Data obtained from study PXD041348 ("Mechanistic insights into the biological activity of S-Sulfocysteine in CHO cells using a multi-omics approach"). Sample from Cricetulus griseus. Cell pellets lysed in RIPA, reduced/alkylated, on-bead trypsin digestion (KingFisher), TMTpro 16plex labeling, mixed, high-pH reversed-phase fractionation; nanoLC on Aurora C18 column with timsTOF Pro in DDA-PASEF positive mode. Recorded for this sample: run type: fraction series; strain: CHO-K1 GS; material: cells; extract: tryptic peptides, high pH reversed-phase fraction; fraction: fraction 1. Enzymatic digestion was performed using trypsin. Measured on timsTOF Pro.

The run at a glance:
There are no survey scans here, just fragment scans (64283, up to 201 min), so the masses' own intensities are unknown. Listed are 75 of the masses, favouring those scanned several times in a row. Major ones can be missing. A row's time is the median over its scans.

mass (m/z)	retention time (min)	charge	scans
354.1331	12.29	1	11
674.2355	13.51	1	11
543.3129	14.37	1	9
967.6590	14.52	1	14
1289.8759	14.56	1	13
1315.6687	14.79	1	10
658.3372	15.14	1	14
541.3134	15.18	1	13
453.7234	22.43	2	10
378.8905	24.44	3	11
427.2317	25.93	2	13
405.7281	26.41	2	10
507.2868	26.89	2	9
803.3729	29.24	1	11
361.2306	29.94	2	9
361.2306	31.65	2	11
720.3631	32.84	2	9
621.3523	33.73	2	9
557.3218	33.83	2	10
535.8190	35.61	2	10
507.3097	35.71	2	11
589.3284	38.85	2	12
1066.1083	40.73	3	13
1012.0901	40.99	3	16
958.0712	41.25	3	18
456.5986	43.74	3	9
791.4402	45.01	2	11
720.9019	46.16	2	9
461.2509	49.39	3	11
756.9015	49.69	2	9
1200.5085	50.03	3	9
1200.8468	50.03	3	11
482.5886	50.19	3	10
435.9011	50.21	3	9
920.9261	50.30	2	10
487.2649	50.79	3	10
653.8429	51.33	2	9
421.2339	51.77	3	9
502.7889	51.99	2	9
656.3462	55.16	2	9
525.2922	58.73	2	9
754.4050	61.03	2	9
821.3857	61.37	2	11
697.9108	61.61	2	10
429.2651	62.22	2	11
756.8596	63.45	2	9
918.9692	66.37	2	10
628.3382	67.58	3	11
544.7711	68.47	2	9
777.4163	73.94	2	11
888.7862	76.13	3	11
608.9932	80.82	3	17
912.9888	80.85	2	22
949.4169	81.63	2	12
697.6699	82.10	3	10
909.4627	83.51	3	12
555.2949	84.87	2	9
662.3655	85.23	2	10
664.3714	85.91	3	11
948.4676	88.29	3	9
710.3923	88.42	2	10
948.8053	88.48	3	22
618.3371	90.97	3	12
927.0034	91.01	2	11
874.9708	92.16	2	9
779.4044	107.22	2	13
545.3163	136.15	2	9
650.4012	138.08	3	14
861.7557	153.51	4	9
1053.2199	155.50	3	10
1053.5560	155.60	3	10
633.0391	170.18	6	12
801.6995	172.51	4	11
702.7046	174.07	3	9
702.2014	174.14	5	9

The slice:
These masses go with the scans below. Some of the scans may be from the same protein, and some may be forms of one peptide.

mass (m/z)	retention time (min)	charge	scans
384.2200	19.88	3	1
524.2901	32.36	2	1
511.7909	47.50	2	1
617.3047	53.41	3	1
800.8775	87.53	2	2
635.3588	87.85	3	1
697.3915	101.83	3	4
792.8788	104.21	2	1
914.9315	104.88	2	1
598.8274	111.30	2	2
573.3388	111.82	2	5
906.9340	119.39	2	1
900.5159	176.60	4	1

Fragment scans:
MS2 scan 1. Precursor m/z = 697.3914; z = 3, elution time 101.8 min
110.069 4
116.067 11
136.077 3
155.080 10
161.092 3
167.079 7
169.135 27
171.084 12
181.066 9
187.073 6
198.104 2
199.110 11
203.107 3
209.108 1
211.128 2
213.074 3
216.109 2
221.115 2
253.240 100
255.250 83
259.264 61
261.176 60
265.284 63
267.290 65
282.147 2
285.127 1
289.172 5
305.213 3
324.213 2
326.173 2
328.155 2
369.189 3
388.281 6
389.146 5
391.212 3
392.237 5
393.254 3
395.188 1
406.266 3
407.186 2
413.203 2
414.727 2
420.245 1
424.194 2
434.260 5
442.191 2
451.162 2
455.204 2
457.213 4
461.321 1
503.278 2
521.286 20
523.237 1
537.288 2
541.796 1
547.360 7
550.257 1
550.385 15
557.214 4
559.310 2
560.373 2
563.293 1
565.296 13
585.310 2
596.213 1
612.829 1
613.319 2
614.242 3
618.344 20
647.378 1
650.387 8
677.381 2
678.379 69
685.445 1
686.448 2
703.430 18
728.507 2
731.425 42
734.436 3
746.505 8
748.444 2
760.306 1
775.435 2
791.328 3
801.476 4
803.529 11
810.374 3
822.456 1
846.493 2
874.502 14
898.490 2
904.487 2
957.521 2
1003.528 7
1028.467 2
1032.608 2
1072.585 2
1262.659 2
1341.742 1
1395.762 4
Sequence: (tmtpro)-SEPIPETNDGPVK(tmtpro)V
Reliability: high
Annotated peaks:
550.385 y2+
746.505 y4+
803.529 y5+
1032.608 y7+
521.286 b2+
618.344 b3+
731.425 b4+
957.521 b6+
1341.742 y10-H2O+
503.278 b2-H2O+
703.430 a4+
305.213 whole tag

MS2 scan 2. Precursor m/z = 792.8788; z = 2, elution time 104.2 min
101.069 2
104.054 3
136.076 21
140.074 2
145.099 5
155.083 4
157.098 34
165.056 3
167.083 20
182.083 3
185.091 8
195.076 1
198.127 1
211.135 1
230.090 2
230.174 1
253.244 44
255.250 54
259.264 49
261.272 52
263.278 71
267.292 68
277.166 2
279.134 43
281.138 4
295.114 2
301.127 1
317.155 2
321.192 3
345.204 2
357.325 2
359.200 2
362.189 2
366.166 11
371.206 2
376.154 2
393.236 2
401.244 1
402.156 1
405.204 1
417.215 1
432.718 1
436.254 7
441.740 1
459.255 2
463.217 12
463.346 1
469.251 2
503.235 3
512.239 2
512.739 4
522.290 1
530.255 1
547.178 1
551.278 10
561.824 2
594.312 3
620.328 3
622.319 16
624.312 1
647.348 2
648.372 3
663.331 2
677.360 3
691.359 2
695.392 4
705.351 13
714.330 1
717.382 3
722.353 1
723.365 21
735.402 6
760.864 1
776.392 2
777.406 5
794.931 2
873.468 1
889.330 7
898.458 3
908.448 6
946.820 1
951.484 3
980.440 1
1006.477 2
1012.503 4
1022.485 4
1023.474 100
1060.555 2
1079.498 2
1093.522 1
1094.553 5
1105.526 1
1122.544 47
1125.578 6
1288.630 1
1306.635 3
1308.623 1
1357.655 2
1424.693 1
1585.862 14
Sequence: (tmtpro)-MDATANDVPSPY
Reliability: very high
Annotated peaks:
182.083 y1+
279.134 y2+
366.166 y3+
463.217 y4+
436.254 b1+
551.278 b2+
622.319 b3+
723.365 b4+
908.448 b6+
1023.474 b7+
1122.544 b8+
1306.635 b10+
705.351 b4-H2O+
776.392 b5-H2O+
1105.526 b8-NH3+
1288.630 b10-H2O+
1094.553 a8+
104.054 immonium M
136.076 immonium Y

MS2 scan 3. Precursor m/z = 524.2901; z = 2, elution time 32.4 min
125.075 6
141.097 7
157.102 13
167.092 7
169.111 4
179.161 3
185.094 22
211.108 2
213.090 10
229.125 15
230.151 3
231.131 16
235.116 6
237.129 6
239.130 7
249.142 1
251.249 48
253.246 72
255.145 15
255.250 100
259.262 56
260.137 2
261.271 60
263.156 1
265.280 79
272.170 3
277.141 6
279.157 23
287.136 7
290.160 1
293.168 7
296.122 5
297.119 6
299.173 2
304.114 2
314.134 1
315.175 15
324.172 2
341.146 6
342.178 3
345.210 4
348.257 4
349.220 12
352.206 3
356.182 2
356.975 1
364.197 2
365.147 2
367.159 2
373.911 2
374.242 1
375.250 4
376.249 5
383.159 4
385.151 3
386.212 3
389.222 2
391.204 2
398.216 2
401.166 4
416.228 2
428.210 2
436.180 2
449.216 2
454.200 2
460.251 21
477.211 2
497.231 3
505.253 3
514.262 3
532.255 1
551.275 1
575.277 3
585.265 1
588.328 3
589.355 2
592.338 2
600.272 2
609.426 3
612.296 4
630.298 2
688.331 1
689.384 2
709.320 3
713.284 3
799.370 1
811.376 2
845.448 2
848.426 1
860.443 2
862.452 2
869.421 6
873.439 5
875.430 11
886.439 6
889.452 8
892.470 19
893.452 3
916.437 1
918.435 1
Sequence: (tmtpro)-APDTSPR
Reliability: low
Annotated peaks:
272.170 y2+
460.251 y4+
575.277 y5+
376.249 b1+
588.328 b3+
689.384 b4+
255.145 y2-NH3+
342.178 y3-NH3+
348.257 a1+

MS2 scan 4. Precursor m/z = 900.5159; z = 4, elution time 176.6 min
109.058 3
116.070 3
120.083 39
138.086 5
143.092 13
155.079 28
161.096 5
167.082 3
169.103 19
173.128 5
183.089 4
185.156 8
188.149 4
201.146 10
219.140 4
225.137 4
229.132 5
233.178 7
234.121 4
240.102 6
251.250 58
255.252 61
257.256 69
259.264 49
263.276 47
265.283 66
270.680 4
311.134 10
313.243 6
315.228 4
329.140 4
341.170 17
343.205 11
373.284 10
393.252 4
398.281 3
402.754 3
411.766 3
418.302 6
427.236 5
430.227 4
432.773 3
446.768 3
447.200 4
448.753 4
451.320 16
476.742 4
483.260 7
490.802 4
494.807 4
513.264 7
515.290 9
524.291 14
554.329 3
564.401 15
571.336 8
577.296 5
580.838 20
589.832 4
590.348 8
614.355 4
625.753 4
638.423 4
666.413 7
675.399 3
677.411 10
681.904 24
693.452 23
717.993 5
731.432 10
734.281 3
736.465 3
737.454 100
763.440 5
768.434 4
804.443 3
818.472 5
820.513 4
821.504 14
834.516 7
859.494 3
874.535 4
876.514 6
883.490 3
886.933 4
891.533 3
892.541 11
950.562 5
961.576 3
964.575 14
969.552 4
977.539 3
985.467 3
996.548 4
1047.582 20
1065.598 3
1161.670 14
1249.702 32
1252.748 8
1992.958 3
Sequence: no peptide assigned

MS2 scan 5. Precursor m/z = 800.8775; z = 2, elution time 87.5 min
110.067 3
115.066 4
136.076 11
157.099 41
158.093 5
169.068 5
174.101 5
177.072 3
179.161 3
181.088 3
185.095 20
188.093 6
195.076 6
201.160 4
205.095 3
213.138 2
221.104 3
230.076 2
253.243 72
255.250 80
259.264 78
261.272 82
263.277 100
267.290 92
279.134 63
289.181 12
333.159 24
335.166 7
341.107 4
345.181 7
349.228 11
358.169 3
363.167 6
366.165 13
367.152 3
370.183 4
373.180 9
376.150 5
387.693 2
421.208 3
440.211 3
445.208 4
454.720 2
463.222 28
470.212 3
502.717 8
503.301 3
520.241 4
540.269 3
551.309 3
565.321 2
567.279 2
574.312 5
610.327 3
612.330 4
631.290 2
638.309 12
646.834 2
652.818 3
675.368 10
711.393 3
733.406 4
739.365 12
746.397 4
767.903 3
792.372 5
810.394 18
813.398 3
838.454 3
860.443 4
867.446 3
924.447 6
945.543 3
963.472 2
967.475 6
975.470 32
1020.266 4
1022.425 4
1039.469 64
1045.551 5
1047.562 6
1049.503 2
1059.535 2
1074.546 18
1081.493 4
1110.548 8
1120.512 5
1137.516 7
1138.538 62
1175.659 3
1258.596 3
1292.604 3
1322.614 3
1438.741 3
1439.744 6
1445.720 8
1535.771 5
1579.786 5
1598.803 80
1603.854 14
Compared with scan 2, the neutral mass is about 16.00 Da heavier. The peaks in common include scan 2's y2+, y3+ and y4+. Moved by the same mass: scan 2's b2+ to 567.279, b3+ to 638.309, b4+ to 739.365, b6+ to 924.447, b7+ to 1039.469.
Sequence: (tmtpro)-M(ox)DATANDVPSPY
Reliability: very high
Annotated peaks:
279.134 y2+
366.165 y3+
463.222 y4+
567.279 b2+
638.309 b3+
739.365 b4+
810.394 b5+
924.447 b6+
1039.469 b7+
1138.538 b8+
1322.614 b10+
445.208 y4-H2O+
574.312 b3-CH4SO+
675.368 b4-CH4SO+
746.397 b5-CH4SO+
860.443 b6-CH4SO+
975.470 b7-CH4SO+
1022.425 b7-NH3+
1074.546 b8-CH4SO+
1120.512 b8-H2O+
610.327 a3+
1110.548 a8+
792.372 parent-NH3++
136.076 immonium Y

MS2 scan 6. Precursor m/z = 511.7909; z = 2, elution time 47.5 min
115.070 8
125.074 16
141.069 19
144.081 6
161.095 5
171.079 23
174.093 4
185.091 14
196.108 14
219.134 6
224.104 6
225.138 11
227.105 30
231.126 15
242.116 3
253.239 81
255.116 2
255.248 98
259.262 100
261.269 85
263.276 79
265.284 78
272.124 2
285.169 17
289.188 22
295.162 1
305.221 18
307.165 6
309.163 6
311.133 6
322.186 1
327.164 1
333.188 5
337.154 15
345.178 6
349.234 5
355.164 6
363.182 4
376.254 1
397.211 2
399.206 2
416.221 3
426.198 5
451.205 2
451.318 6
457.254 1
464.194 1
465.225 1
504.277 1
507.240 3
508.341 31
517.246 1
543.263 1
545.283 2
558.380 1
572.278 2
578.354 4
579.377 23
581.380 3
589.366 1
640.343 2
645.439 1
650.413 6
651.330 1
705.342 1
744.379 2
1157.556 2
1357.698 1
Sequence: (ac)-AASTAAGK(tmtpro)
Reliability: high
Annotated peaks:
451.318 y1+
508.341 y2+
579.377 y3+
650.413 y4+
185.091 b2+
272.124 b3+
355.164 b4-H2O+
426.198 b5-H2O+

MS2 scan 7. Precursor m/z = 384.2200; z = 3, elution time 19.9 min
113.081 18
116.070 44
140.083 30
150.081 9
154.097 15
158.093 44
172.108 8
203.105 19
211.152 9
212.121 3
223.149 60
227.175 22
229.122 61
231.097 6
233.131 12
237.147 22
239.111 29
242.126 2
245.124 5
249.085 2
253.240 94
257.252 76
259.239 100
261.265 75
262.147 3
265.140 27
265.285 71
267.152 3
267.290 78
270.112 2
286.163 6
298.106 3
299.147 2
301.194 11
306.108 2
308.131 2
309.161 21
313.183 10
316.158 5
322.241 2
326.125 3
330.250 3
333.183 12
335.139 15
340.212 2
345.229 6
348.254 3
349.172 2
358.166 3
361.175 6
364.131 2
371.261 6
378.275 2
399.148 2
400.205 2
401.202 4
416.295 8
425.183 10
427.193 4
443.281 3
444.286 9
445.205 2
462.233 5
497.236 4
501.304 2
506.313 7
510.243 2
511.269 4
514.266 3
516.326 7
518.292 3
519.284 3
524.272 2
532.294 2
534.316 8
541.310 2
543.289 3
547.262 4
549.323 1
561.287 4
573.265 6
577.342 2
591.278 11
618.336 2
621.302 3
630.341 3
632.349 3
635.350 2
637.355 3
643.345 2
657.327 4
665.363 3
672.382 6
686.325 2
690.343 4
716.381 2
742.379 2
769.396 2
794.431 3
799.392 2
Sequence: (tmtpro)-RVEEASR
Reliability: moderate
Annotated peaks:
262.147 y2+
333.183 y3+
462.233 y4+
591.278 y5+
690.343 y6+
158.093 y1-NH3+
245.124 y2-NH3+
316.158 y3-NH3+
445.205 y4-NH3+
573.265 y5-H2O+

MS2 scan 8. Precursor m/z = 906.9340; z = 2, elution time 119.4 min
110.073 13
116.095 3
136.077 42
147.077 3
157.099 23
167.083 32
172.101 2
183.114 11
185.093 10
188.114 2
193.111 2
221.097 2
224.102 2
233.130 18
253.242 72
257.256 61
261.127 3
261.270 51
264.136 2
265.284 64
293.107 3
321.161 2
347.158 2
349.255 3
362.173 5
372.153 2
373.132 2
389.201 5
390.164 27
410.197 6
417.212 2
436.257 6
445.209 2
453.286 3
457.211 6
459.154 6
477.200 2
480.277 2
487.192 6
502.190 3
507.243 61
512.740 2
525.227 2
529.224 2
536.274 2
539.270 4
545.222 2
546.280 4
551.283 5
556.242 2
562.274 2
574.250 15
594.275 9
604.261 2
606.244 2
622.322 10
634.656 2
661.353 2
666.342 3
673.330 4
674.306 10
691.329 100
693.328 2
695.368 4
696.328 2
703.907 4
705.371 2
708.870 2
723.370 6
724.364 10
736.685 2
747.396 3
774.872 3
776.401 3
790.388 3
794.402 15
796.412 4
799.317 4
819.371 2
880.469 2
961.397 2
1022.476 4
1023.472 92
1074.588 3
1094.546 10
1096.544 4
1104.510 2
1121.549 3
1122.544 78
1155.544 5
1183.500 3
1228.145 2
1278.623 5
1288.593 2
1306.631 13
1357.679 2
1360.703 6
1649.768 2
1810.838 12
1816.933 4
Against scan 2, the neutral mass is about 228.11 Da heavier. Recurring here: scan 2's b1+, b2+, b3+, b4+, b7+, b8+ and b10+. Moved by the same mass: scan 2's y1+ to 410.197 (y3+ here), y2+ to 507.243 (y4+ here), y3+ to 594.275 (y5+ here), y4+ to 691.329 (y6+ here).
Sequence: (tmtpro)-MDATANDVPSPYEV
Reliability: very high
Annotated peaks:
410.197 y3+
507.243 y4+
594.275 y5+
691.329 y6+
790.388 y7+
436.257 b1+
551.283 b2+
622.322 b3+
723.370 b4+
794.402 b5+
1023.472 b7+
1122.544 b8+
1306.631 b10+
673.330 y6-H2O+
776.401 b5-H2O+
1288.593 b10-H2O+
695.368 a4+
1094.546 a8+
157.099 internal PS-CO
167.083 internal PS-H2O
185.093 internal PS
372.153 internal PYE-H2O
390.164 internal PYE
445.209 internal PSPY
477.200 internal SPYE
574.250 internal PSPYE
136.077 immonium Y

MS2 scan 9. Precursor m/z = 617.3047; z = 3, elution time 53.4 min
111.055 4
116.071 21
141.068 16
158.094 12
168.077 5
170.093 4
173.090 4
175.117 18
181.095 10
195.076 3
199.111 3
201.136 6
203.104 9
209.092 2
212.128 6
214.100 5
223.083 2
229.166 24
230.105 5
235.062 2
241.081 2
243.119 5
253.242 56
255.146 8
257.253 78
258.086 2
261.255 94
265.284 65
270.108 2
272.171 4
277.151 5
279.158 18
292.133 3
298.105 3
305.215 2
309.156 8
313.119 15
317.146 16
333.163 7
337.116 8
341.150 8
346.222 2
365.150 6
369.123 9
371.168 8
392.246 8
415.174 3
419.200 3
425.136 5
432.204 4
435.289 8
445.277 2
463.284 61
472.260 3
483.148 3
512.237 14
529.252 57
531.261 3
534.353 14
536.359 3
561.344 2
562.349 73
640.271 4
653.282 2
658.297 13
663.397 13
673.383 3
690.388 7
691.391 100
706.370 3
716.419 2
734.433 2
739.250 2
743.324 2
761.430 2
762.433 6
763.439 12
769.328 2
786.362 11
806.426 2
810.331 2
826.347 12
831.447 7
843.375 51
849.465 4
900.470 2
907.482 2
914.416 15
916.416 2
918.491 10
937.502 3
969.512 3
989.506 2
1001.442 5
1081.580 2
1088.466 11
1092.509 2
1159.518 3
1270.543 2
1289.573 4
Sequence: (tmtpro)-SAVEASSAGQEPC(cam)PR
Reliability: very high
Annotated peaks:
175.117 y1+
272.171 y2+
432.204 y3+
529.252 y4+
658.297 y5+
786.362 y6+
843.375 y7+
914.416 y8+
1001.442 y9+
1088.466 y10+
1159.518 y11+
392.246 b1+
463.284 b2+
562.349 b3+
691.391 b4+
762.433 b5+
849.465 b6+
158.094 y1-NH3+
255.146 y2-NH3+
415.174 y3-NH3+
512.237 y4-NH3+
769.328 y6-NH3+
826.347 y7-NH3+
1270.543 y12-H2O+
445.277 b2-H2O+
673.383 b4-H2O+
831.447 b6-H2O+
918.491 b7-H2O+
989.506 b8-H2O+
435.289 a2+
534.353 a3+
663.397 a4+
734.433 a5+
317.146 internal ASSA
305.215 whole tag

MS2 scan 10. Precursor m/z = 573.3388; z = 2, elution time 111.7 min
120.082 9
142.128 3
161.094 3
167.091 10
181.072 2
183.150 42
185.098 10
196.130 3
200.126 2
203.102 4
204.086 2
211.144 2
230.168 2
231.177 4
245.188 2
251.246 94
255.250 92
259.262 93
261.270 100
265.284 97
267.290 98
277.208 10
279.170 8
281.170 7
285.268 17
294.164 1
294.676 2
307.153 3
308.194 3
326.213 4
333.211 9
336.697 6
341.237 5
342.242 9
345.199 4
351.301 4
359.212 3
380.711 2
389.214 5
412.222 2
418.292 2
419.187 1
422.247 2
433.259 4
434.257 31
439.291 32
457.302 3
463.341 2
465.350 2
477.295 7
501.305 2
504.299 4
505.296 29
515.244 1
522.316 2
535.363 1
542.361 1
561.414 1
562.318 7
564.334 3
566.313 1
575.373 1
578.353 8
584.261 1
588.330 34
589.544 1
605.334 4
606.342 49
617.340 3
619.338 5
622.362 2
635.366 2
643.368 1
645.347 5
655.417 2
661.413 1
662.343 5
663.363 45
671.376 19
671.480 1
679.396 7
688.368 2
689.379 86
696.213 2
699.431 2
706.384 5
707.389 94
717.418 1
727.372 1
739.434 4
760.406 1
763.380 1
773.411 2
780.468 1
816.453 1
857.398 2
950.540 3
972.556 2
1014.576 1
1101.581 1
Sequence: (tmtpro)-EATTPPII
Reliability: very high
Annotated peaks:
245.188 y2+
342.242 y3+
439.291 y4+
434.257 b1+
505.296 b2+
606.342 b3+
707.389 b4+
1014.576 b7+
588.330 b3-H2O+
689.379 b4-H2O+
477.295 a2+
578.353 a3+
679.396 a4+
564.334 parent-H2O++

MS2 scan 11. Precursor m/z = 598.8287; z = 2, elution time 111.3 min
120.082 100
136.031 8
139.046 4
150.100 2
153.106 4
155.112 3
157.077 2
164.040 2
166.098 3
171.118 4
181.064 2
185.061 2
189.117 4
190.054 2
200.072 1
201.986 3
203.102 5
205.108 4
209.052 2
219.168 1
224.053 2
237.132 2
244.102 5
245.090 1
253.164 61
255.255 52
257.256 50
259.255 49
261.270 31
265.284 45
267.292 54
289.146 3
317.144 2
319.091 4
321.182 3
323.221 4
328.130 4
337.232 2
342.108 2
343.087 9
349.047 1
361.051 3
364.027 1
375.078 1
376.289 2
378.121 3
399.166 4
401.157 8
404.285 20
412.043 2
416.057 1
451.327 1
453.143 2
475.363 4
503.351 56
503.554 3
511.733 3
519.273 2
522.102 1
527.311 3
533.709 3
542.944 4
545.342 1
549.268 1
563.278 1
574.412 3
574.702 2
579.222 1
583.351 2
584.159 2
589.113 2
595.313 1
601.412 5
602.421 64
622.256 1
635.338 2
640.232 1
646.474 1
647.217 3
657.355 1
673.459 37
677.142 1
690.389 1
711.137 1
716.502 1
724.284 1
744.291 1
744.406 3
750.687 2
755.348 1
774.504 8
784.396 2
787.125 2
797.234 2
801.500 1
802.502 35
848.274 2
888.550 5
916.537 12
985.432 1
Sequence: (tmtpro)-VVVAENFD
Reliability: high
Annotated peaks:
404.285 b1+
503.351 b2+
602.421 b3+
673.459 b4+
802.502 b5+
916.537 b6+
376.289 a1+
475.363 a2+
774.504 a5+
888.550 a6+
120.082 immonium F

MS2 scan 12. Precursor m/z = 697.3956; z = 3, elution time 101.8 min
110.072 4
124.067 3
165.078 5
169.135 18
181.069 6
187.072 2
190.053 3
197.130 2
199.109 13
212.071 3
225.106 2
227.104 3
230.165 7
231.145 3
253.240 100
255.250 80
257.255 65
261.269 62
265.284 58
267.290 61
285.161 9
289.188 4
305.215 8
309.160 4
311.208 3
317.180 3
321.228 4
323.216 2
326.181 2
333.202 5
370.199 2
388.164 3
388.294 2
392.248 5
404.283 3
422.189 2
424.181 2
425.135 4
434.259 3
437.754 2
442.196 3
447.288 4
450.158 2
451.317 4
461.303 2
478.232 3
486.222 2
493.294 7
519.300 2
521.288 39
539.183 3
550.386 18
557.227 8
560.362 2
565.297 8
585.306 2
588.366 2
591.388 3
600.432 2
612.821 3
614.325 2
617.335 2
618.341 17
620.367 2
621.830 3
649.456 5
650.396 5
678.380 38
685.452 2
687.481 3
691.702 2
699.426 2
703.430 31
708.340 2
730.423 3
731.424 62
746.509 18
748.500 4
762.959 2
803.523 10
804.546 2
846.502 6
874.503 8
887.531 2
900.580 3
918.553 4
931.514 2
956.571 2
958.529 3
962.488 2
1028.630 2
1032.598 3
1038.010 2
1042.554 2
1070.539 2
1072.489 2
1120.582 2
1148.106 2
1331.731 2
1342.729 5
The same precursor as scan 1 and at about the same time. Shared peaks include that scan's b2+, b3+, b4+, y2+, y4+, y5+ and y7+.
Sequence: (tmtpro)-SEPIPETNDGPVK(tmtpro)V
Reliability: very high
Annotated peaks:
550.386 y2+
649.456 y3+
746.509 y4+
803.523 y5+
918.553 y6+
1032.598 y7+
392.248 b1+
521.288 b2+
618.341 b3+
731.424 b4+
493.294 a2+
703.430 a4+
305.215 whole tag

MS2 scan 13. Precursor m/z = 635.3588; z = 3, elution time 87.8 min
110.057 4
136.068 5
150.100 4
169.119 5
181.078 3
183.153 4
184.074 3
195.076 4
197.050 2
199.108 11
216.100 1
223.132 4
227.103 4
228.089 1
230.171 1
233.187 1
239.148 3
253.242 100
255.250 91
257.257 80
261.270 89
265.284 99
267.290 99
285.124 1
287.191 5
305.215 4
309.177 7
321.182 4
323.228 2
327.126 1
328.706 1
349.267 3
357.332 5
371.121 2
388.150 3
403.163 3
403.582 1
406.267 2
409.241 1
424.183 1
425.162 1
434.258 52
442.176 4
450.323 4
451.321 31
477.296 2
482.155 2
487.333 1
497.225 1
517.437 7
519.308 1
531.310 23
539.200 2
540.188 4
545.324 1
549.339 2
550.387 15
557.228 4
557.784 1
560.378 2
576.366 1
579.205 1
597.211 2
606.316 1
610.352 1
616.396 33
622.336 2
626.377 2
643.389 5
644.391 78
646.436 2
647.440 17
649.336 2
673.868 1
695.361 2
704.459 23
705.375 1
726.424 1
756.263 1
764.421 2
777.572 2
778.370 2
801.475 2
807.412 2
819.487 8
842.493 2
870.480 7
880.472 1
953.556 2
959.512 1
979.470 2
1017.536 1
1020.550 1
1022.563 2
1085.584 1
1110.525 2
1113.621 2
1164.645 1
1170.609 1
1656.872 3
Sequence: (tmtpro)-EPIPETNDGPVK(tmtpro)
Reliability: very high
Annotated peaks:
451.321 y1+
550.387 y2+
647.440 y3+
704.459 y4+
819.487 y5+
434.258 b1+
531.310 b2+
644.391 b3+
870.480 b5+
1085.584 b7+
801.475 y5-H2O+
1017.536 y7-NH3+
622.336 y9-NH3++
626.377 b3-H2O+
406.267 a1+
616.396 a3+
842.493 a5+
305.215 whole tag

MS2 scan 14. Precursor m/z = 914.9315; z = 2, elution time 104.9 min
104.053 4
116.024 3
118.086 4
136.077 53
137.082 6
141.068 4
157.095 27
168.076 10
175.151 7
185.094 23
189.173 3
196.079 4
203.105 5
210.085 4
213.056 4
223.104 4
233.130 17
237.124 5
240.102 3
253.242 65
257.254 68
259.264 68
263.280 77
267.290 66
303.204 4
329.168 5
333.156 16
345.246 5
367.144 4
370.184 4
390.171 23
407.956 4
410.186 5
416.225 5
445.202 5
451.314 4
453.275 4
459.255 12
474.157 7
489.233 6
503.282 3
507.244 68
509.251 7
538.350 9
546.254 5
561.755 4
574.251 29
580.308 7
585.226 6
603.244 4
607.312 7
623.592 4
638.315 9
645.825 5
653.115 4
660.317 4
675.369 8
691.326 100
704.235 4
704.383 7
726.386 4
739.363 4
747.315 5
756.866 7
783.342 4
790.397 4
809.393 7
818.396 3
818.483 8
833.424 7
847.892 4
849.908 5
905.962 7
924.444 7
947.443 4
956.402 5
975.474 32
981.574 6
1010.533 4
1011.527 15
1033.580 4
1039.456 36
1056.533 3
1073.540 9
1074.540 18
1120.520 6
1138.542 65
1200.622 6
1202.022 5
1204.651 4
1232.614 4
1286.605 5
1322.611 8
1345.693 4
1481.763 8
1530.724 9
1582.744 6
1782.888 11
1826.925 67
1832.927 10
Compared with scan 8, the neutral mass is about 16.00 Da heavier. Shared peaks include scan 8's y3+, y4+, y6+ and y7+. Shifted by that mass: that scan's b3+ to 638.315, b4+ to 739.363, b7+ to 1039.456, b8+ to 1138.542, b10+ to 1322.611.
Sequence: (tmtpro)-M(ox)DATANDVPSPYEV
Reliability: very high
Annotated peaks:
118.086 y1+
410.186 y3+
507.244 y4+
691.326 y6+
790.397 y7+
638.315 b3+
739.363 b4+
924.444 b6+
1039.456 b7+
1138.542 b8+
1322.611 b10+
1582.744 b12+
489.233 y4-H2O+
975.474 b7-CH4SO+
1074.540 b8-CH4SO+
1120.520 b8-H2O+
574.251 internal PSPYE
104.053 immonium M
136.077 immonium Y
137.082 immonium Y isotope

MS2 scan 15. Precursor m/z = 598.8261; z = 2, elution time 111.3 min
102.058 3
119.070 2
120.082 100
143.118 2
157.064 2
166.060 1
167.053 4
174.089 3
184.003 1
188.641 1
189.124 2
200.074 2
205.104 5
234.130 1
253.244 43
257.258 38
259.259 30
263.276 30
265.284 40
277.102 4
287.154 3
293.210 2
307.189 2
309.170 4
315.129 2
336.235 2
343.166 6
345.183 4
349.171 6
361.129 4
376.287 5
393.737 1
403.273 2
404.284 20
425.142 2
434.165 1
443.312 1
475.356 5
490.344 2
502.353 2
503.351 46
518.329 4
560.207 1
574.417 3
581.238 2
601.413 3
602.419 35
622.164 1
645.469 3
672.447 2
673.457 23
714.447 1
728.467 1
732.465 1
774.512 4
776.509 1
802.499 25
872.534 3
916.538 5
Same precursor as scan 11 and at about the same time. The peaks in common include that scan's b1+, b2+, b3+, b4+, b5+ and b6+.
Sequence: (tmtpro)-VVVAENFD
Reliability: high
Annotated peaks:
404.284 b1+
503.351 b2+
602.419 b3+
673.457 b4+
802.499 b5+
916.538 b6+
376.287 a1+
475.356 a2+
315.129 internal AEN
120.082 immonium F

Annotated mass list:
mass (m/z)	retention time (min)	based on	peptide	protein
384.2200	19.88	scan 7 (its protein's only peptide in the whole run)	(tmtpro)-RVEEASR (uncertain)	Nup62, if the peptide is right (rests on one peptide)
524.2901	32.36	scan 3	(tmtpro)-APDTSPR (uncertain)	S-formylglutathione hydrolase (A0A8C2MAB2), if the peptide is right
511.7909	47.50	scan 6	(ac)-AASTAAGK(tmtpro)	Crnkl1
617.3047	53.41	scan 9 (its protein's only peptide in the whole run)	(tmtpro)-SAVEASSAGQEPC(cam)PR	Klhdc4 (rests on one peptide)
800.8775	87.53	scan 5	(tmtpro)-M(ox)DATANDVPSPY	Protein disulfide-isomerase (A0A8C2LPG3)
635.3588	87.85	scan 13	(tmtpro)-EPIPETNDGPVK(tmtpro)	Protein disulfide-isomerase (A0A8C2LPG3)
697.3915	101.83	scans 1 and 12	(tmtpro)-SEPIPETNDGPVK(tmtpro)V	Protein disulfide-isomerase (A0A8C2LPG3)
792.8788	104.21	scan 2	(tmtpro)-MDATANDVPSPY	Protein disulfide-isomerase (A0A8C2LPG3)
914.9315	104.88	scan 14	(tmtpro)-M(ox)DATANDVPSPYEV	Protein disulfide-isomerase (A0A8C2LPG3)
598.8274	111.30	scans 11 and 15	(tmtpro)-VVVAENFD	Protein disulfide-isomerase (A0A8C2LPG3)
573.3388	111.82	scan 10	(tmtpro)-EATTPPII	Protein disulfide-isomerase (A0A8C2LPG3)
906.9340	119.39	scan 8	(tmtpro)-MDATANDVPSPYEV	Protein disulfide-isomerase (A0A8C2LPG3)
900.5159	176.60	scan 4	no label	-

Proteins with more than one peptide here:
- Scans 1, 2, 5, 8, 10, 11, 12, 13, 14 and 15: 6 peptides of Protein disulfide-isomerase (A0A8C2LPG3). These scans cover residues 367-387, 434-447 and 483-490 of its 505 residues.